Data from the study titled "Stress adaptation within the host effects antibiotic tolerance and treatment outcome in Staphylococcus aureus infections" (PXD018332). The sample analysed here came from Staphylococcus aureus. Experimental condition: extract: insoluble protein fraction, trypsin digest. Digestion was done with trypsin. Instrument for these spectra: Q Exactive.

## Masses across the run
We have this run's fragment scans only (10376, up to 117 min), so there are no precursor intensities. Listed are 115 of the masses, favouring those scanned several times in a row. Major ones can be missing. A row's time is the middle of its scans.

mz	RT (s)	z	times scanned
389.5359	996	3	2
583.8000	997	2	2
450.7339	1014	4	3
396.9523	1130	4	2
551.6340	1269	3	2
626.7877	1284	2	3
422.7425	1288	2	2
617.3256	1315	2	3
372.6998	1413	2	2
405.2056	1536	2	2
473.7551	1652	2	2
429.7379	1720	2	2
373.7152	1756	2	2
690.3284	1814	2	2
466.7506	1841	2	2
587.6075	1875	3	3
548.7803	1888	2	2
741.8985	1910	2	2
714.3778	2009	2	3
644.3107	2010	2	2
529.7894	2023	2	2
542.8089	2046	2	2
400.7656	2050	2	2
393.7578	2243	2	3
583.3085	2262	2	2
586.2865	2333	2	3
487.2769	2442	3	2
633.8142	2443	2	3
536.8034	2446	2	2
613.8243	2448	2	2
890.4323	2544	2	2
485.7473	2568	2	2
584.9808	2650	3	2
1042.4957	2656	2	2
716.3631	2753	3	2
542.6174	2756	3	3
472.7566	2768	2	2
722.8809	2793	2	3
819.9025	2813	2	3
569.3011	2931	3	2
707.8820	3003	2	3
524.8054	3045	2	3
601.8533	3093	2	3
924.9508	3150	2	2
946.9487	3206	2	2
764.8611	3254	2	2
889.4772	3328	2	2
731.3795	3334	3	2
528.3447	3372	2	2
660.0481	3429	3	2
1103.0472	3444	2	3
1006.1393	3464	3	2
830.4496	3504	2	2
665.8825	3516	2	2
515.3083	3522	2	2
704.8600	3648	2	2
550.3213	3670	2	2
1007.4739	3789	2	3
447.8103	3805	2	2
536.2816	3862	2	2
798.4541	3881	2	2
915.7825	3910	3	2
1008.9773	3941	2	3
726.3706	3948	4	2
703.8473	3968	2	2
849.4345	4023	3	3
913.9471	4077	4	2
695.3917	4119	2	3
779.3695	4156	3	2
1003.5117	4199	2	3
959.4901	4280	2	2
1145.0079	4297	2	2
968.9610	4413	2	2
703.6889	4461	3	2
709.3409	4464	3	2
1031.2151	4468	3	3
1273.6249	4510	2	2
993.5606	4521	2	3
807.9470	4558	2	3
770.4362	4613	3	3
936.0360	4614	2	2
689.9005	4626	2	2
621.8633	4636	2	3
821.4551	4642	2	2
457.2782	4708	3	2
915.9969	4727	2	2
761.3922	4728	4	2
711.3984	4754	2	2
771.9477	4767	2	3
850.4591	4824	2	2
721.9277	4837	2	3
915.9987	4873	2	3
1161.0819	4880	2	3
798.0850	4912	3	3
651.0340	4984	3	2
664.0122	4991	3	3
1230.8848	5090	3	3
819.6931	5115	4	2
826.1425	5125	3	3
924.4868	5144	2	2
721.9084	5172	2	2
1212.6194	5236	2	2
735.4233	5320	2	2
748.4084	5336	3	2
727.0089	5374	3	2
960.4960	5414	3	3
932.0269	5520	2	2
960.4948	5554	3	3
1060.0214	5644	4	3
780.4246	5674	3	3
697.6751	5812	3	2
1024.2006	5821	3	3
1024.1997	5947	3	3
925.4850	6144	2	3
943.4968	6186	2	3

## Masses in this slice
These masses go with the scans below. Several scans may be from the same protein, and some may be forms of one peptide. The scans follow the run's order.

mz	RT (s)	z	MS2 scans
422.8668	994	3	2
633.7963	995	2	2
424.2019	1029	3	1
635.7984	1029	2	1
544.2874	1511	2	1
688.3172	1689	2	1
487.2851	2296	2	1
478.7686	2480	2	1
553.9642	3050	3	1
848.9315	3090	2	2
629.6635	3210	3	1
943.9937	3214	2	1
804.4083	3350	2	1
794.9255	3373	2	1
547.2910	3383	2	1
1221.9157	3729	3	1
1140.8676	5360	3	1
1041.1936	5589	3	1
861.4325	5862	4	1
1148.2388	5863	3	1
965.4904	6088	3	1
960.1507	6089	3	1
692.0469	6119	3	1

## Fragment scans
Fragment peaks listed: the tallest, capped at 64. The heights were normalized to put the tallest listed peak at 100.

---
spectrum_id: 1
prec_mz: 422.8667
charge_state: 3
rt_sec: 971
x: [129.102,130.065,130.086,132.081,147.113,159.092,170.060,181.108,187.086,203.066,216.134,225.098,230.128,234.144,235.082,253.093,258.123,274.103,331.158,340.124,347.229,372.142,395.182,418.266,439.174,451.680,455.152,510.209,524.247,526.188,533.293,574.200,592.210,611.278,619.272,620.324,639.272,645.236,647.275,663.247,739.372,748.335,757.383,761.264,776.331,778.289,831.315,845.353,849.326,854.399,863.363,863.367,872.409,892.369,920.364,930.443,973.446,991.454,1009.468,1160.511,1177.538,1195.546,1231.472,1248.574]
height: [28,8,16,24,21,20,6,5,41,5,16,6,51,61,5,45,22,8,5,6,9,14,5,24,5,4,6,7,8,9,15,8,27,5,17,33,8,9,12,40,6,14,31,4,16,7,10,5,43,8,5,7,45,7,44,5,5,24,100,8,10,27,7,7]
Candidate peptides:
1. AWHDHSDAISK (prob. 99%)
Annotated peaks: 1009.468 (y9), 234.144 (y2), 230.128 (a2), 253.093 (HD internal), 872.409 (y8), 920.364 (b8), 849.326 (b7), 620.324 (y6), 757.383 (y7), 129.102 (y1-H2O), 1195.546 (y10), 418.266 (y4), 991.454 (y9-H2O), 258.123 (b2), 147.113 (y1), 159.092 (immonium W), 216.134 (y2-H2O), 130.086 (y1-NH3), 533.293 (y5), 1177.538 (y10-H2O), 831.315 (b7-H2O), 347.229 (y3), 274.103 (SDA internal), 854.399 (y8-H2O), 892.369 (a8), 510.209 (b4), 340.124 (DHS internal), 225.098 (HS internal), 739.372 (y7-H2O), 455.152 (DHSD internal), 395.182 (b3), 439.174 (WHD internal), 203.066 (SD internal), 451.680 (b8-H2O 2+)

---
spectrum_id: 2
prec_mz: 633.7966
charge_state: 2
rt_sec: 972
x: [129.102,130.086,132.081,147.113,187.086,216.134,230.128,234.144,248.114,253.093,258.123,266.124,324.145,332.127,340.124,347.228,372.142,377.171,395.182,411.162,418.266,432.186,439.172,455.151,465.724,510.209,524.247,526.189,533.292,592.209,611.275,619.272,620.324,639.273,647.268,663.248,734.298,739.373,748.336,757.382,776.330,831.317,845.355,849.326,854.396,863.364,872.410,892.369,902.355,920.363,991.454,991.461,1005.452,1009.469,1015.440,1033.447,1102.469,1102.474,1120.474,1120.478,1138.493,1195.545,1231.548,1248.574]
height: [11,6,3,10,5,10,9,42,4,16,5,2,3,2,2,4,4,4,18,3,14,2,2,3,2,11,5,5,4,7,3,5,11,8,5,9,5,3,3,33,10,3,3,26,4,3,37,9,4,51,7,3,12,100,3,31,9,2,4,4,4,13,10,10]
The same neutral mass as scan 1, at another charge and at about the same time. Recurring here: that scan's y3, y4, y5, y6, y7, y8, y9 and y10.
Candidate peptides:
1. AWHDHSDAISK (prob. 99%)
Annotated peaks: 1009.469 (y9), 920.363 (b8), 234.144 (y2), 872.410 (y8), 757.382 (y7), 1033.447 (b9), 849.326 (b7), 395.182 (b3), 253.093 (HD internal), 418.266 (y4), 1195.545 (y10), 1005.452 (a9), 510.209 (b4), 129.102 (y1-H2O), 620.324 (y6), 216.134 (y2-H2O), 147.113 (y1), 230.128 (a2), 1102.469 (b10-H2O), 892.369 (a8), 130.086 (y1-NH3), 647.268 (b5), 258.123 (b2), 619.272 (a5), 734.298 (b6), 533.292 (y5), 347.228 (y3), 854.396 (y8-H2O), 1120.478 (b10), 902.355 (b8-H2O), 377.171 (b3-H2O), 739.373 (y7-H2O), 411.162 (HSDA internal), 455.151 (DHSD internal), 831.317 (b7-H2O), 324.145 (WH internal), 1015.440 (b9-H2O), 991.461 (y9-H2O), 340.124 (DHS internal), 439.172 (WHD internal)

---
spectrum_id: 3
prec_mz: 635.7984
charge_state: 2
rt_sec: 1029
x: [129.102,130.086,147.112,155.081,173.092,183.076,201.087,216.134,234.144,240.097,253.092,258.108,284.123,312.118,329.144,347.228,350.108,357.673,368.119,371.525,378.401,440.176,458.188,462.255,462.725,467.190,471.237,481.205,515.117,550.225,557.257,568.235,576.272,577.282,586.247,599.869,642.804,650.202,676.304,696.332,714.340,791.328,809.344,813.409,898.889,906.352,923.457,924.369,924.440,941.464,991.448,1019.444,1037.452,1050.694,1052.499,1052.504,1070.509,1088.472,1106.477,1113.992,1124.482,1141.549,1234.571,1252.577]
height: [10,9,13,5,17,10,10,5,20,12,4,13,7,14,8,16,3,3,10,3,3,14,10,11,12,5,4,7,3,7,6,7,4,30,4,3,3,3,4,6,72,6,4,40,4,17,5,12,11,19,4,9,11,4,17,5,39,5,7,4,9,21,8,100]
Candidate peptides:
1. EAEQVHDDLSK (prob. 99%)
Annotated peaks: 714.340 (y6), 813.409 (y7), 1070.509 (y9), 577.282 (y5), 1141.549 (y10), 234.144 (y2), 941.464 (y8), 173.092 (a2), 906.352 (b8-H2O), 1052.499 (y9-H2O), 347.228 (y3), 312.118 (b3-H2O), 440.176 (b4-H2O), 147.112 (y1), 258.108 (EQ internal), 462.725 (y8-NH3 2+), 240.097 (EQ-H2O internal), 924.369 (b8), 462.255 (y4), 1037.452 (b9), 924.440 (y8-NH3), 201.087 (b2), 183.076 (b2-H2O), 458.188 (b4), 129.102 (y1-H2O), 368.119 (HDD internal), 130.086 (y1-NH3), 1019.444 (b9-H2O), 1124.482 (b10), 329.144 (AEQ internal), 1106.477 (b10-H2O), 481.205 (HDDL internal), 696.332 (y6-H2O), 557.257 (b5), 791.328 (b7-H2O), 923.457 (y8-H2O), 467.190 (VHDD internal), 216.134 (y2-H2O), 809.344 (b7), 676.304 (b6-H2O), 253.092 (HD internal), 471.237 (y8 2+), 357.673 (y6 2+)

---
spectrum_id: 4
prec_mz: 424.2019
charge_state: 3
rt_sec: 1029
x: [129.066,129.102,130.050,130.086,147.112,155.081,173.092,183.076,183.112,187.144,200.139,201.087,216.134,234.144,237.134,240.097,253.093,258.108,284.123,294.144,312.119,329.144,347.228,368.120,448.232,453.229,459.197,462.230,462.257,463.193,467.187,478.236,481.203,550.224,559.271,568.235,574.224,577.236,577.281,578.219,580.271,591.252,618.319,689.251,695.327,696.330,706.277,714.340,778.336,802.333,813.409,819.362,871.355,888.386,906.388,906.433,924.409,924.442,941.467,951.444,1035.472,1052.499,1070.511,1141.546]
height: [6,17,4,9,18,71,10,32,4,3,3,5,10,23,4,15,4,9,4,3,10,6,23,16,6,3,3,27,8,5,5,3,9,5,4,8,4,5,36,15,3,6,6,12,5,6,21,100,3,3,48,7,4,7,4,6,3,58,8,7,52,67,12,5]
The same neutral mass as scan 3, at another charge and at about the same time. The peaks in common include scan 3's y3, y4, y5, y6, y7, y8, y9 and y10.
Candidate peptides:
1. EAEQVHDDLSK (prob. 99%)
Annotated peaks: 714.340 (y6), 1052.499 (y9-H2O), 924.442 (y8-NH3), 813.409 (y7), 577.281 (y5), 183.076 (b2-H2O), 462.230 (y8-H2O 2+), 347.228 (y3), 234.144 (y2), 147.112 (y1), 129.102 (y1-H2O), 368.120 (HDD internal), 240.097 (EQ-H2O internal), 1070.511 (y9), 312.119 (b3-H2O), 173.092 (a2), 216.134 (y2-H2O), 481.203 (HDDL internal), 130.086 (y1-NH3), 258.108 (EQ internal), 941.467 (y8), 462.257 (y4), 329.144 (AEQ internal), 696.330 (y6-H2O), 467.187 (VHDD internal), 1141.546 (y10), 201.087 (b2), 237.134 (VH internal), 253.093 (HD internal), 559.271 (y5-H2O)

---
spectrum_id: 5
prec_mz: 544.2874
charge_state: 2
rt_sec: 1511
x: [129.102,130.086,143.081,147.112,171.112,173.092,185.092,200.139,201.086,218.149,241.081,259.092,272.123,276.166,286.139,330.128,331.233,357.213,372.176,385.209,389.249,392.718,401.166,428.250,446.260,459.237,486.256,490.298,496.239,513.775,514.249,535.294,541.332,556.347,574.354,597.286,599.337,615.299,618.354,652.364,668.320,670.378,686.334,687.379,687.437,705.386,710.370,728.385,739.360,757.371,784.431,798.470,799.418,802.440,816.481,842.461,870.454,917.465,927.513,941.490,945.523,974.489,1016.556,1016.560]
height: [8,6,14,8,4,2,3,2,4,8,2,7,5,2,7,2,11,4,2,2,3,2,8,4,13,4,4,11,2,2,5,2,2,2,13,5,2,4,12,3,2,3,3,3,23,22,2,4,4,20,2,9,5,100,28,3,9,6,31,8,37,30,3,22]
Candidate peptides:
1. IGDPSQTITR (prob. 90%)
Annotated peaks: 802.440 (y7), 974.489 (y9), 705.386 (y6), 618.354 (y5), 490.298 (y4), 286.139 (b3), 917.465 (y8), 171.112 (b2), 459.237 (y8 2+), 389.249 (y3), 687.379 (y6-H2O), 392.718 (y7-H2O 2+), 276.166 (y2), 784.431 (y7-H2O)
Further peaks fit a co-eluting peptide: AAEELKDIAK (2+), giving 143.081 (b2), 147.112 (y1), 218.149 (y2), 272.123 (b3), 331.233 (y3), 401.166 (b4), 446.260 (y4), 514.249 (b5), 574.354 (y5), 687.437 (y6), 757.371 (b7), 816.481 (y7), 870.454 (b8), 941.490 (b9), 945.523 (y8), 1016.560 (y9)

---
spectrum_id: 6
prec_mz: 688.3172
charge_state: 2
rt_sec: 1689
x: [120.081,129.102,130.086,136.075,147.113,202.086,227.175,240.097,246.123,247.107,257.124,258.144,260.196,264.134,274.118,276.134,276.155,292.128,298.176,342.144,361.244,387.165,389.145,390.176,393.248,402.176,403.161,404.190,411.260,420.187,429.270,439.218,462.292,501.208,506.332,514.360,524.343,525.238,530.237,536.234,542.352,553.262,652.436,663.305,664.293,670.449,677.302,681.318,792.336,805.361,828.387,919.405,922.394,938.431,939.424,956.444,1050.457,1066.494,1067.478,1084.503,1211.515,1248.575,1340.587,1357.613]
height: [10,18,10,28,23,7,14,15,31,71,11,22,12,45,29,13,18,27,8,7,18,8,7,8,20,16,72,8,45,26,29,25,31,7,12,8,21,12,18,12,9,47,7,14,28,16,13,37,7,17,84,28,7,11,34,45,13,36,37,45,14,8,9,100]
Candidate peptides:
1. QYQQFQNYEK (prob. 99%)
Annotated peaks: 828.387 (y6), 403.161 (b3-NH3), 553.262 (y4), 264.134 (a2), 956.444 (y7), 1084.503 (y8), 1067.478 (y8-NH3), 681.318 (y5), 1066.494 (y8-H2O), 939.424 (y7-NH3), 274.118 (b2-H2O), 664.293 (y5-NH3), 136.075 (immonium Y), 919.405 (b7-H2O), 292.128 (b2), 420.187 (b3), 439.218 (y3), 147.113 (y1), 258.144 (y2-H2O), 276.155 (y2), 129.102 (y1-H2O), 530.237 (b4-H2O), 805.361 (b6-H2O), 402.176 (b3-H2O), 663.305 (y5-H2O), 1211.515 (b9-H2O), 677.302 (b5-H2O), 276.134 (QF internal), 536.234 (y4-NH3), 938.431 (y7-H2O), 257.124 (QQ internal), 130.086 (y1-NH3), 120.081 (immonium F), 390.176 (FQN internal), 404.190 (QQF internal)

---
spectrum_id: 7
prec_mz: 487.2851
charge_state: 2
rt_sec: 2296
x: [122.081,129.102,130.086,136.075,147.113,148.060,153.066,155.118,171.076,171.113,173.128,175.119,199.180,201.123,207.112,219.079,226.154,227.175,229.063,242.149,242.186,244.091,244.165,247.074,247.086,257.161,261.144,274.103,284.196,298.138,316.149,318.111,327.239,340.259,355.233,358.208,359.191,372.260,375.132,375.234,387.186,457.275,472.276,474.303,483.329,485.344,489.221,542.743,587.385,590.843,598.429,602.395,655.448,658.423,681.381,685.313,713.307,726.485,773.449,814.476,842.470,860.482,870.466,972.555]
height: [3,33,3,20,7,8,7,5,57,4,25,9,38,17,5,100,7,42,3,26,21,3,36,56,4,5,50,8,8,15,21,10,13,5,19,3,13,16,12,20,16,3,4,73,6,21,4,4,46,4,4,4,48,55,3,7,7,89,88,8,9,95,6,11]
Candidate peptides:
1. LSDAIVTVR (prob. 99%)
Annotated peaks: 860.482 (y8), 773.449 (y7), 474.303 (y4), 658.423 (y6), 587.385 (y5), 173.128 (a2), 316.149 (b3), 375.234 (y3), 201.123 (b2), 387.186 (b4), 298.138 (b3-H2O), 359.191 (a4), 842.470 (y8-H2O), 175.119 (y1), 284.196 (AIV internal), 274.103 (SDA internal), 257.161 (y2-NH3), 457.275 (y4-NH3), 358.208 (y3-NH3)

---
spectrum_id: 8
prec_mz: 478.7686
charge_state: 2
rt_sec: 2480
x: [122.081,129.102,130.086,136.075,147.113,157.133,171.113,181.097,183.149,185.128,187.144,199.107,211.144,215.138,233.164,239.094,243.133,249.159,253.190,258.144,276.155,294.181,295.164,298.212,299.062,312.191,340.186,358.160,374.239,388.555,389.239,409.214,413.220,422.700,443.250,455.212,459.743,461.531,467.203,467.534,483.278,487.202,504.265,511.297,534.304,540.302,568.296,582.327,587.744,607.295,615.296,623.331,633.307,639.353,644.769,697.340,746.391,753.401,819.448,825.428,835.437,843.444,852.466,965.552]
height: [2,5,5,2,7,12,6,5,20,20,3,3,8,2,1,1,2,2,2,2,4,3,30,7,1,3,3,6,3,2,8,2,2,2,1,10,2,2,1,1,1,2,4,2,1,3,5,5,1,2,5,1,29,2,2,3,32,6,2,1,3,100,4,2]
Candidate peptides:
1. LPIEDLEK (prob. 99%)
Annotated peaks: 843.444 (y7), 746.391 (y6), 633.307 (y5), 183.149 (a2), 455.212 (PIED internal), 211.144 (b2), 389.239 (y3), 147.113 (y1), 358.160 (IED internal), 568.296 (b5), 129.102 (y1-H2O), 130.086 (y1-NH3), 615.296 (y5-H2O), 276.155 (y2), 504.265 (y4), 697.340 (PIEDLE internal), 340.186 (PIE internal), 540.302 (a5), 258.144 (y2-H2O), 215.138 (IE-CO internal), 487.202 (EDLE internal), 243.133 (IE internal), 413.220 (y7-H2O 2+), 825.428 (y7-H2O)

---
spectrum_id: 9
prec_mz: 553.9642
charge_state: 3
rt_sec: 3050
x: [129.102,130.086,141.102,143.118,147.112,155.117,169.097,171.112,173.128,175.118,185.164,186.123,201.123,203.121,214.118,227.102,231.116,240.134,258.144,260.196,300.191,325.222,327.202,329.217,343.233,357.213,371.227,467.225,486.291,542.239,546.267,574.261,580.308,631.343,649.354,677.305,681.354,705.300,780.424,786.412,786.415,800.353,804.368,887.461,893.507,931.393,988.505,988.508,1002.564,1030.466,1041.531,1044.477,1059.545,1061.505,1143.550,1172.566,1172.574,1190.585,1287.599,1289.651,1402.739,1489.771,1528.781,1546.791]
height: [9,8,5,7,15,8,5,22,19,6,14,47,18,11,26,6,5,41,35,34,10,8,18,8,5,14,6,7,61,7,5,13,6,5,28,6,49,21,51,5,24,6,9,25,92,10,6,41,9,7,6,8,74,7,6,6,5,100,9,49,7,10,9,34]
Candidate peptides:
1. IGSLVMATTHYPELK (prob. 99%)
Annotated peaks: 1190.585 (y10), 1059.545 (y9), 486.291 (y4), 1289.651 (y11), 240.134 (b3-H2O), 988.508 (y8), 258.144 (b3), 1546.791 (y14), 260.196 (y2), 649.354 (y5), 887.461 (y7), 786.415 (y6), 171.112 (b2), 173.128 (SL-CO internal), 201.123 (SL internal), 147.112 (y1), 357.213 (GSLV internal), 203.121 (VM-CO internal), 300.191 (SLV internal), 1489.771 (y13), 129.102 (y1-H2O), 1528.781 (y14-H2O), 130.086 (y1-NH3), 1402.739 (y12), 143.118 (a2), 1041.531 (y9-H2O), 371.227 (b4), 227.102 (PE internal), 231.116 (VM internal), 343.233 (a4), 631.343 (y5-H2O), 1172.574 (y10-H2O)

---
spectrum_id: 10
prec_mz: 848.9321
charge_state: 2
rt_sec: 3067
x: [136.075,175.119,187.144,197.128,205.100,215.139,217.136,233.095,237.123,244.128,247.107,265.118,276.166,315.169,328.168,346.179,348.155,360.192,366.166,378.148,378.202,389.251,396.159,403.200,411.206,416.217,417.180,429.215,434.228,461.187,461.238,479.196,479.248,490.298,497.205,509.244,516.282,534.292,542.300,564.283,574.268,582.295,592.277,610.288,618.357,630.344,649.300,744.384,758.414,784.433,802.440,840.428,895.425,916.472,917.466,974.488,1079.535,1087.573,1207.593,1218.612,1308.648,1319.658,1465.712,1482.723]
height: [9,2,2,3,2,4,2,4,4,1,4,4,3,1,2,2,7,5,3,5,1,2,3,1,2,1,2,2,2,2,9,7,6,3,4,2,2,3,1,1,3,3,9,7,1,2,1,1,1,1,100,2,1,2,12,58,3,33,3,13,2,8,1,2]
Relative to scan 5, the neutral mass is about 609.29 Da heavier. Shared peaks include scan 5's y2, y3, y4, y5, y7, y8 and y9. Shifted by that mass: scan 5's b3 to 895.425 (b8 here).
Candidate peptides:
1. ITYTMIGDPSQTITR (prob. 99%)
Annotated peaks: 802.440 (y7), 974.488 (y9), 1087.573 (y10), 1218.612 (y11), 917.466 (y8), 461.238 (b4-H2O), 136.075 (immonium Y), 592.277 (b5-H2O), 1319.658 (y12), 348.155 (TYT-H2O internal), 610.288 (b5), 479.248 (b4), 360.192 (b3-H2O), 378.148 (YTM-H2O internal), 265.118 (TY internal), 215.139 (b2), 497.205 (TYTM internal), 237.123 (TY-CO internal), 233.095 (TM internal), 247.107 (TY-H2O internal), 366.166 (TYT internal), 490.298 (y4), 276.166 (y2), 396.159 (YTM internal), 197.128 (b2-H2O), 582.295 (a5), 175.119 (y1), 187.144 (a2), 1482.723 (y13), 346.179 (TMI internal), 205.100 (TM-CO internal), 389.251 (y3), 417.180 (MIGD internal), 328.168 (TMI-H2O internal), 509.244 (YTMI internal), 784.433 (y7-H2O), 895.425 (b8), 378.202 (b3), 618.357 (y5), 403.200 (TMIG internal)

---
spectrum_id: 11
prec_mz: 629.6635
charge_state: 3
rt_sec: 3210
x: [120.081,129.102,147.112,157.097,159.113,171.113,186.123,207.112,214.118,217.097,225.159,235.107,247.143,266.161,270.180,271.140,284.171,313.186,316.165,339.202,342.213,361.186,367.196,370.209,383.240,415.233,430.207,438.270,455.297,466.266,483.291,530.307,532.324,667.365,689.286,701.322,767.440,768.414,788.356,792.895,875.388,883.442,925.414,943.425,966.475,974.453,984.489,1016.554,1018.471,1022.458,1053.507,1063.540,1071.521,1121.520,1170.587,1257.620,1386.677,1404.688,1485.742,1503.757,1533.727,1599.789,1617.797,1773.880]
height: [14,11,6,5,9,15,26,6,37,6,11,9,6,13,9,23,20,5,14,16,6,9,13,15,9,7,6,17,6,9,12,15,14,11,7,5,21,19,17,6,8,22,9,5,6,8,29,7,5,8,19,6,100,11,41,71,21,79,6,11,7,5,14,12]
Candidate peptides:
1. LGVNVFSVSTDTHFVHK (prob. 99%)
Annotated peaks: 1071.521 (y9), 1404.688 (y12), 1257.620 (y11), 1170.587 (y10), 214.118 (VN internal), 984.489 (y8), 186.123 (VN-CO internal), 271.140 (GVN internal), 883.442 (y7), 1386.677 (y12-H2O), 284.171 (y2), 768.414 (y6), 1053.507 (y9-H2O), 530.307 (y4), 171.113 (b2), 370.209 (GVNV internal), 120.081 (immonium F), 1617.797 (y14), 266.161 (y2-H2O), 367.196 (b4-NH3), 483.291 (b5), 1773.880 (y16), 1503.757 (y13), 129.102 (y1-H2O), 667.365 (y5), 383.240 (y3), 270.180 (b3), 235.107 (FS internal), 361.186 (NVF internal), 466.266 (b5-NH3), 1485.742 (y13-H2O), 217.097 (FS-H2O internal), 207.112 (FS-CO internal), 455.297 (a5), 147.112 (y1), 966.475 (y8-H2O), 247.143 (VF internal), 313.186 (VNV internal), 157.097 (GV internal), 1599.789 (y14-H2O)

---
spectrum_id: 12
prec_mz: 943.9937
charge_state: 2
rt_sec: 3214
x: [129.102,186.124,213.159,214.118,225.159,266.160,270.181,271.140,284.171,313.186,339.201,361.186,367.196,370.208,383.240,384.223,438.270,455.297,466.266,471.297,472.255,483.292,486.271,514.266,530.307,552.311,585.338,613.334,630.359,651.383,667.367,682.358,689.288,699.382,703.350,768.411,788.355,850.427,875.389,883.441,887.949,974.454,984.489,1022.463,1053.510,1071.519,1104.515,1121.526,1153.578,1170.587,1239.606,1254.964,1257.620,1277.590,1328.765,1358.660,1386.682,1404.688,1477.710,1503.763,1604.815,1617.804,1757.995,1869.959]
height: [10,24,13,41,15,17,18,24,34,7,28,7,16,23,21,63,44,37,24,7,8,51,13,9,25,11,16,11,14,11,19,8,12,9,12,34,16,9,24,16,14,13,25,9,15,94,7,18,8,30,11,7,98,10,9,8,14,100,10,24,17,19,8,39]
Same neutral mass as scan 11, in a different charge state and at about the same time. The peaks in common include that scan's y7, y8, y9, y10, y11, y12, y13 and y14.
Candidate peptides:
1. LGVNVFSVSTDTHFVHK (prob. 99%)
Annotated peaks: 1404.688 (y12), 1257.620 (y11), 1071.519 (y9), 384.223 (b4), 483.292 (b5), 214.118 (VN internal), 455.297 (a5), 768.411 (y6), 284.171 (y2), 1170.587 (y10), 984.489 (y8), 530.307 (y4), 1503.763 (y13), 466.266 (b5-NH3), 186.124 (VN-CO internal), 271.140 (GVN internal), 370.208 (GVNV internal), 383.240 (y3), 1617.804 (y14), 667.367 (y5), 270.181 (b3), 266.160 (y2-H2O), 367.196 (b4-NH3), 883.441 (y7), 1053.510 (y9-H2O), 1386.682 (y12-H2O), 630.359 (b6), 1239.606 (y11-H2O), 613.334 (b6-NH3), 129.102 (y1-H2O), 699.382 (b7-H2O), 850.427 (y15-NH3 2+), 361.186 (NVF internal), 313.186 (VNV internal)

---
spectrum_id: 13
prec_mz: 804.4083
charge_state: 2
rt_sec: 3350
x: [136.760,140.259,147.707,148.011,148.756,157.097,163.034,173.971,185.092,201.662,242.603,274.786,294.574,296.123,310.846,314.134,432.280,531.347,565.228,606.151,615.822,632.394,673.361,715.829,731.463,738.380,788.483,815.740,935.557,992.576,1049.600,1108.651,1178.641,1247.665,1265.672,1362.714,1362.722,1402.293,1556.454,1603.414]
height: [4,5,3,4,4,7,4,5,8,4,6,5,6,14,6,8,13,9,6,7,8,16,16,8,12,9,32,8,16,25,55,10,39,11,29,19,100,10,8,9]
Candidate peptides:
1. GGMPSEGGFGVTVATLK (prob. 99%)
Annotated peaks: 1362.722 (y14), 1049.600 (y11), 1178.641 (y12), 788.483 (y8), 1265.672 (y13), 992.576 (y10), 632.394 (y6), 673.361 (y14-NH3 2+), 935.557 (y9), 296.123 (PSE-H2O internal), 432.280 (y4), 731.463 (y7), 1247.665 (y13-H2O), 531.347 (y5), 738.380 (y15-H2O 2+), 185.092 (PS internal), 314.134 (PSE internal), 157.097 (GV internal)

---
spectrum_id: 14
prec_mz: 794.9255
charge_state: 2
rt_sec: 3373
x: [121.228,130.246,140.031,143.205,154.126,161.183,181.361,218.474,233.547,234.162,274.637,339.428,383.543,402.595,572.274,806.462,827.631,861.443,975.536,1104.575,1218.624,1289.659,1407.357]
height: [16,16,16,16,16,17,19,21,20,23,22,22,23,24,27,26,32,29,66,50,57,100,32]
Candidate peptides:
1. SLVANETISDLGLEK (prob. 90%)
Annotated peaks: 1289.659 (y12), 975.536 (y9), 1218.624 (y11), 1104.575 (y10)

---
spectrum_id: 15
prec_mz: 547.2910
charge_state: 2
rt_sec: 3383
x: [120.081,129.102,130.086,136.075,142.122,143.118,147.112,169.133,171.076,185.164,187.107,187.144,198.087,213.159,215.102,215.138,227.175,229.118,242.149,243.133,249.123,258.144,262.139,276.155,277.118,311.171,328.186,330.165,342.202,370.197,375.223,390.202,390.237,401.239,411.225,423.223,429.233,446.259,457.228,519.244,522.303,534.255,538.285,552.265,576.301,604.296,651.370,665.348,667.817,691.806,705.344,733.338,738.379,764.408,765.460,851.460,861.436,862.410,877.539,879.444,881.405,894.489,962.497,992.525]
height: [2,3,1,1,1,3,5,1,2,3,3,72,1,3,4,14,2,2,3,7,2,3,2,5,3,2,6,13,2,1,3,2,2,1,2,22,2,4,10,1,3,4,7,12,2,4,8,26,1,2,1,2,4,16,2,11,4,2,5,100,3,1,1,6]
Candidate peptides:
1. TLDVLEFEK (prob. 99%)
Annotated peaks: 879.444 (y7), 187.144 (a2), 665.348 (y5), 423.223 (y3), 215.138 (b2), 330.165 (b3), 552.265 (y4), 457.228 (DVLE internal), 538.285 (p-H2O 2+), 243.133 (LE internal), 328.186 (LDV internal), 992.525 (y8), 147.112 (y1), 276.155 (y2), 861.436 (y7-H2O), 534.255 (y4-H2O), 215.102 (DV internal), 258.144 (y2-H2O), 277.118 (EF internal), 129.102 (y1-H2O), 185.164 (VL-CO internal), 213.159 (VL internal), 187.107 (DV-CO internal), 229.118 (LD internal), 429.233 (b4), 390.202 (LEF internal), 862.410 (y7-NH3), 120.081 (immonium F), 342.202 (VLE internal), 249.123 (EF-CO internal), 411.225 (b4-H2O), 401.239 (a4), 519.244 (LEFE internal), 130.086 (y1-NH3)

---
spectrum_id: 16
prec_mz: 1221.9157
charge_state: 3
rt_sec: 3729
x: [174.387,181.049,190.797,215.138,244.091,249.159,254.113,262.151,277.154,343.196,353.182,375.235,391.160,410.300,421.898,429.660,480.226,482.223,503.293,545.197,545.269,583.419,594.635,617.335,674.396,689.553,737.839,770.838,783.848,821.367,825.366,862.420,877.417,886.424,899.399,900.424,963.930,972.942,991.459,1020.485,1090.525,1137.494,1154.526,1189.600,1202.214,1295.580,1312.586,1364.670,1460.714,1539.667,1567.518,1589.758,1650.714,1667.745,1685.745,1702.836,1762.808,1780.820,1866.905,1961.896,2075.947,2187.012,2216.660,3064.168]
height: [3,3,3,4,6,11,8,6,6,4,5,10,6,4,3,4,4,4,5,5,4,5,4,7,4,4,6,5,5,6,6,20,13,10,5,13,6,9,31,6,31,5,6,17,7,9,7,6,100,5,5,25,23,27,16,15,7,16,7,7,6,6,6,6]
Candidate peptides:
1. QDFNGIVHDQSASGQTLYIEPSSVVEMNNQISR (prob. 99%)
Annotated peaks: 1460.714 (y13), 991.459 (y8), 1090.525 (y9), 1667.745 (b16-H2O), 1589.758 (y14), 862.420 (y7), 1189.600 (y10), 1780.820 (b17-H2O), 1685.745 (b16), 1702.836 (y15), 249.159 (LY-CO internal), 375.235 (y3), 972.942 (b18-NH3 2+), 1961.896 (b18), 617.335 (y5), 1312.586 (b12), 262.151 (y2), 244.091 (b2), 1154.526 (b10), 277.154 (LY internal), 391.160 (b3), 2187.012 (b20-NH3), 1137.494 (b10-NH3), 503.293 (y4), 545.197 (b5-NH3), 783.848 (b15-H2O 2+), 215.138 (TL internal), 343.196 (QTL internal)

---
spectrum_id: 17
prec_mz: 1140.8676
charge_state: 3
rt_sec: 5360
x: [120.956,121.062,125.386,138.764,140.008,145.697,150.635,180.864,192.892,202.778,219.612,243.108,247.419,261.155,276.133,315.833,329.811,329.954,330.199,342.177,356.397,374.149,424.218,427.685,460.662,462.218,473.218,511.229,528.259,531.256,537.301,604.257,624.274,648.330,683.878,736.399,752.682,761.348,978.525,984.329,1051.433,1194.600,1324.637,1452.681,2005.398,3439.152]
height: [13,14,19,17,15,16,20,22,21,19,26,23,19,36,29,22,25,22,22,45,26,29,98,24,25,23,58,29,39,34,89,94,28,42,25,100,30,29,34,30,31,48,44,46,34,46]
Candidate peptides:
1. VNQMMPATNFETVVFQMEETDEIAQIYNK (prob. 90%)
Annotated peaks: 736.399 (y6), 424.218 (y3), 604.257 (b5), 537.301 (y4), 473.218 (b4), 1194.600 (y10), 1452.681 (y12), 342.177 (b3), 648.330 (y5-NH3), 261.155 (y2), 978.525 (y8), 531.256 (PATNF internal), 374.149 (NQM internal), 276.133 (FQ internal), 243.108 (NQ internal)

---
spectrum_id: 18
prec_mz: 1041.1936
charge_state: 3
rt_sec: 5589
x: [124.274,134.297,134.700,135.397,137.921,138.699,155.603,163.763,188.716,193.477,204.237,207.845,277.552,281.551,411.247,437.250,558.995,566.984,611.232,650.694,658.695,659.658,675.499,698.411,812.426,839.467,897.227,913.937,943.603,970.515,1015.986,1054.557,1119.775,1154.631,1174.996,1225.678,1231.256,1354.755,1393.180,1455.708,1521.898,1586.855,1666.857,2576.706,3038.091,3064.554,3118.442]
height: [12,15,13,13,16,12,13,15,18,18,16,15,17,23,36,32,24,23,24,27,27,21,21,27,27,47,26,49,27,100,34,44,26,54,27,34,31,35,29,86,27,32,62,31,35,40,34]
Candidate peptides:
1. HSLVLFDELGAGTDPSEGAALAMSILDHVR (prob. 90%)
Annotated peaks: 970.515 (y8), 1455.708 (b14), 1666.857 (y16), 1154.631 (y10), 839.467 (y7), 1054.557 (b9), 411.247 (y3), 1225.678 (y11), 437.250 (b4), 812.426 (b7)

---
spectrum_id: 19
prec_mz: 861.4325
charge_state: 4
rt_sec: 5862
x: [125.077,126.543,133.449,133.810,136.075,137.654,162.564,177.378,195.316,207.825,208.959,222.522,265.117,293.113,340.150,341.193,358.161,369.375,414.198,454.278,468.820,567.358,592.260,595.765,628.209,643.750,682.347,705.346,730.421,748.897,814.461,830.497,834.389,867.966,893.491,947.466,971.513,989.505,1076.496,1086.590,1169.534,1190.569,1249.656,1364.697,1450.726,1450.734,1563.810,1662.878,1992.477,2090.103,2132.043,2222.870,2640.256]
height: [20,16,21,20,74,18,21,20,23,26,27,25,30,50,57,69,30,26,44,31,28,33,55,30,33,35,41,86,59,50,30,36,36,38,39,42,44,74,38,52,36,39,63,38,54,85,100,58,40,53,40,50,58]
Candidate peptides:
1. YEDALIELDQYLDQAVLSNYEQVYIIHGK (prob. 99%)
Annotated peaks: 1563.810 (y13), 705.346 (b6), 1450.734 (y12), 136.075 (immonium Y), 341.193 (y3), 1249.656 (y10), 730.421 (y6), 1662.878 (y14), 340.150 (ELD-H2O internal), 592.260 (b5), 2090.103 (y18), 1086.590 (y9), 293.113 (b2), 414.198 (DQAV internal), 947.466 (b8), 682.347 (y11 2+), 1190.569 (b10), 834.389 (b7), 567.358 (y5), 454.278 (y4), 358.161 (ELD internal), 265.117 (a2)

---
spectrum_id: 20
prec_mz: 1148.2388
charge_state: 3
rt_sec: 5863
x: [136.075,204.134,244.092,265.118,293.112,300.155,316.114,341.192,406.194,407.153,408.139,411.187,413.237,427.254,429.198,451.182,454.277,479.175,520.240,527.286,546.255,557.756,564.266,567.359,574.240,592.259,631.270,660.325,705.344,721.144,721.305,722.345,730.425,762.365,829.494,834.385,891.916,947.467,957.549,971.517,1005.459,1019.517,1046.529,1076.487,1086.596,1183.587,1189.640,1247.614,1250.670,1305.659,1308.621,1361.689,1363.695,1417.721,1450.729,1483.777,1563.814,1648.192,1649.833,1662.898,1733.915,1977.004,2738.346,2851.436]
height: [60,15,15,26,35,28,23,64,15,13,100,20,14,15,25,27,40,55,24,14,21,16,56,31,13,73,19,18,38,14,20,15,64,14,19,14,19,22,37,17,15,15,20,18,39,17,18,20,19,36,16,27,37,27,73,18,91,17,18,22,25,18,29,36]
Same neutral mass as scan 19, at another charge and at about the same time. The peaks in common include that scan's b8, y3, y4, y5, y6, y9, y12 and y13.
Candidate peptides:
1. YEDALIELDQYLDQAVLSNYEQVYIIHGK (prob. 99%)
Annotated peaks: 408.139 (b3), 1563.814 (y13), 592.259 (b5), 1450.729 (y12), 341.192 (y3), 730.425 (y6), 136.075 (immonium Y), 564.266 (a5), 479.175 (b4), 454.277 (y4), 1086.596 (y9), 705.344 (b6), 1363.695 (y11), 957.549 (y8), 2851.436 (y24), 293.112 (b2), 567.359 (y5), 2738.346 (y23), 300.155 (DAL internal), 451.182 (a4), 1417.721 (y24-NH3 2+), 265.118 (a2), 1733.915 (y15), 429.198 (EDAL internal), 520.240 (LDQY internal), 316.114 (EDA internal), 947.467 (b8), 829.494 (y7), 1977.004 (y17), 244.092 (DQ internal), 204.134 (y2), 427.254 (ALIE internal), 834.385 (b7), 413.237 (DALI internal), 407.153 (DQY internal)

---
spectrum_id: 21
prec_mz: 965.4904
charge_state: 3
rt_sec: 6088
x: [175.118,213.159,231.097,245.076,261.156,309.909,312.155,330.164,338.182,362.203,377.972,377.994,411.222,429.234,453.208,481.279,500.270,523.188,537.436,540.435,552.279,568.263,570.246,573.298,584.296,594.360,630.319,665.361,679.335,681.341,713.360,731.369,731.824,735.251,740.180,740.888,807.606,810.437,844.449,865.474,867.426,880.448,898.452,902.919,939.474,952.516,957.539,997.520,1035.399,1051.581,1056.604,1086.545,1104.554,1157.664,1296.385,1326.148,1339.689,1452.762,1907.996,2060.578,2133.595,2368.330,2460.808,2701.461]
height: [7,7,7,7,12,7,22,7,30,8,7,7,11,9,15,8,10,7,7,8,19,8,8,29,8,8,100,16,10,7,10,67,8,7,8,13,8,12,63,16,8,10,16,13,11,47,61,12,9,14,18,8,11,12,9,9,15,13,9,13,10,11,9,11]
Candidate peptides:
1. ETVVANTIEFM[+15.9949]EDIETVIITGPNTGGK (prob. 99%)
Annotated peaks: 630.319 (y7), 731.369 (y8), 844.449 (y9), 957.539 (y10), 573.298 (y6), 312.155 (b3-H2O), 1056.604 (y11), 1157.664 (y12), 261.156 (y3), 810.437 (b8-H2O), 939.474 (b9-H2O), 1104.554 (b10), 411.222 (b4-H2O), 500.270 (b5), 713.360 (y8-H2O), 429.234 (b4), 1086.545 (b10-H2O), 362.203 (y4), 245.076 (ED internal), 213.159 (VI internal), 231.097 (b2), 330.164 (b3)

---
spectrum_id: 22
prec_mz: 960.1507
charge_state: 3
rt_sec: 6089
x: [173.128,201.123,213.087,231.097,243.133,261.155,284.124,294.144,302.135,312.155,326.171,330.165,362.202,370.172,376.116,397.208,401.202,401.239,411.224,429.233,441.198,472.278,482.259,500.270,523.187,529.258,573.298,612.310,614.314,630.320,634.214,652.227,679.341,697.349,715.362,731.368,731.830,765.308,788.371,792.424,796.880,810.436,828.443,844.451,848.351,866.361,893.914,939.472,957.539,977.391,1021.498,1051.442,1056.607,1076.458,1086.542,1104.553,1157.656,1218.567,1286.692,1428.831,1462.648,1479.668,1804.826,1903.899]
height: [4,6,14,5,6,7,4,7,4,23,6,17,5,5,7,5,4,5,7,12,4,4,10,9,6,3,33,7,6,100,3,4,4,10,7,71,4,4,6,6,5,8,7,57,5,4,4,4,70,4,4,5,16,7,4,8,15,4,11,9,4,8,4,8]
Against scan 21, this peptide measures about 16.02 Da lighter. Shared peaks include scan 21's y4, y6, y7, y8, y9, y10, y11 and y12.
Candidate peptides:
1. ETVVANTIEFMEDIETVIITGPNTGGK (prob. 99%)
Annotated peaks: 630.320 (y7), 731.368 (y8), 957.539 (y10), 844.451 (y9), 573.298 (y6), 312.155 (b3-H2O), 330.165 (b3), 1056.607 (y11), 1157.656 (y12), 213.087 (b2-H2O), 429.233 (b4), 1286.692 (y13), 482.259 (b5-H2O), 697.349 (b7-H2O), 500.270 (b5), 810.436 (b8-H2O), 1104.553 (b10), 1903.899 (b17-H2O), 1479.668 (b13), 411.224 (b4-H2O), 376.116 (MED internal), 261.155 (y3), 715.362 (b7), 828.443 (b8), 612.310 (y7-H2O), 243.133 (IE internal), 614.314 (b6), 523.187 (FMED internal), 201.123 (TV internal), 401.239 (a4), 362.202 (y4), 370.172 (TGPN internal), 231.097 (b2), 1086.542 (b10-H2O), 1804.826 (b16-H2O), 1462.648 (b13-NH3), 472.278 (a5), 173.128 (TV-CO internal), 939.472 (b9-H2O), 1218.567 (b11-NH3)

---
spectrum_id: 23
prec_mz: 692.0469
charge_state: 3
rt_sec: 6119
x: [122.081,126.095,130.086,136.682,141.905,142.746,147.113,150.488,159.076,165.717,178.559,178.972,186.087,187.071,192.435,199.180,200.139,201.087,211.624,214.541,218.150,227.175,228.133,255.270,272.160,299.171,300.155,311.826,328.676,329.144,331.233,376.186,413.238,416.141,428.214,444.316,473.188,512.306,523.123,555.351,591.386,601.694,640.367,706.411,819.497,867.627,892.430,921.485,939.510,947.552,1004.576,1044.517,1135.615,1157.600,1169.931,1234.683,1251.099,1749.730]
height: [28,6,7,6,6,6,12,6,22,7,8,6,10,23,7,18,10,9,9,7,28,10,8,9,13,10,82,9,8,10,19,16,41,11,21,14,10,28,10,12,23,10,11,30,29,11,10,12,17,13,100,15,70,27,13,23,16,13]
Candidate peptides:
1. DALLVAEQVMGQLDFLIAK (prob. 99%)
Annotated peaks: 1004.576 (y9), 300.155 (b3), 1135.615 (y10), 413.238 (b4), 706.411 (y6), 819.497 (y7), 512.306 (b5), 218.150 (y2), 1234.683 (y11), 187.071 (b2), 591.386 (y5), 159.076 (a2), 428.214 (VAEQ internal), 331.233 (y3), 199.180 (LL-CO internal), 939.510 (b9), 376.186 (LDF internal), 444.316 (y4), 947.552 (y8), 272.160 (a3), 147.113 (y1), 186.087 (GQ internal), 200.139 (y2-H2O), 299.171 (GQL internal), 227.175 (LL internal), 329.144 (AEQ internal), 201.087 (AE internal), 228.133 (QV internal), 130.086 (y1-NH3)

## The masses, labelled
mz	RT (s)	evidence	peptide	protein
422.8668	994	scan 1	AWHDHSDAISK	ahpC
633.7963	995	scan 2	AWHDHSDAISK	ahpC
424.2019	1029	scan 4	EAEQVHDDLSK	mutS2
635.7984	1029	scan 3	EAEQVHDDLSK	mutS2
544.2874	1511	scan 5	IGDPSQTITR	ahpC
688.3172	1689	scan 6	QYQQFQNYEK	mutS2
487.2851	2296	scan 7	LSDAIVTVR	mutS2
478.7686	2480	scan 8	LPIEDLEK	mutS2
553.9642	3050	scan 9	IGSLVMATTHYPELK	mutS2
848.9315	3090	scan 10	ITYTMIGDPSQTITR	ahpC
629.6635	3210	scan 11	LGVNVFSVSTDTHFVHK	ahpC
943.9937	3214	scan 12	LGVNVFSVSTDTHFVHK	ahpC
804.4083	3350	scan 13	GGMPSEGGFGVTVATLK	mutS2
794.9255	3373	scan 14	SLVANETISDLGLEK	mutS2
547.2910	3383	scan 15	TLDVLEFEK	mutS2
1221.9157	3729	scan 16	QDFNGIVHDQSASGQTLYIEPSSVVEMNNQISR	mutS2
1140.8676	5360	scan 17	VNQMMPATNFETVVFQMEETDEIAQIYNK	mutS2
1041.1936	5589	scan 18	HSLVLFDELGAGTDPSEGAALAMSILDHVR	mutS2
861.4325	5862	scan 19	YEDALIELDQYLDQAVLSNYEQVYIIHGK	mutS2
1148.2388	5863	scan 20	YEDALIELDQYLDQAVLSNYEQVYIIHGK	mutS2
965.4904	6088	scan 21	ETVVANTIEFM[+15.9949]EDIETVIITGPNTGGK	mutS2
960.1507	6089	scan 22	ETVVANTIEFMEDIETVIITGPNTGGK	mutS2
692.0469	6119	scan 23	DALLVAEQVMGQLDFLIAK	mutS2

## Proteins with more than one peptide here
- Scans 1, 2, 5, 10, 11 and 12: 4 peptides of Alkyl hydroperoxide reductase C (ahpC, P0A0B5). These scans cover residues 66-108 of its 189 residues.
- Scans 3, 4, 6, 7, 8, 9, 13, 14, 15, 16, 17, 18, 19, 20, 21, 22 and 23: 14 peptides of Endonuclease MutS2 (mutS2, P65495). These scans cover residues 5-13, 16-59, 186-194, 208-240, 265-283, 316-342, 410-439, 441-455, 547-567, 676-683, 714-742 and 766-782 of its 782 residues.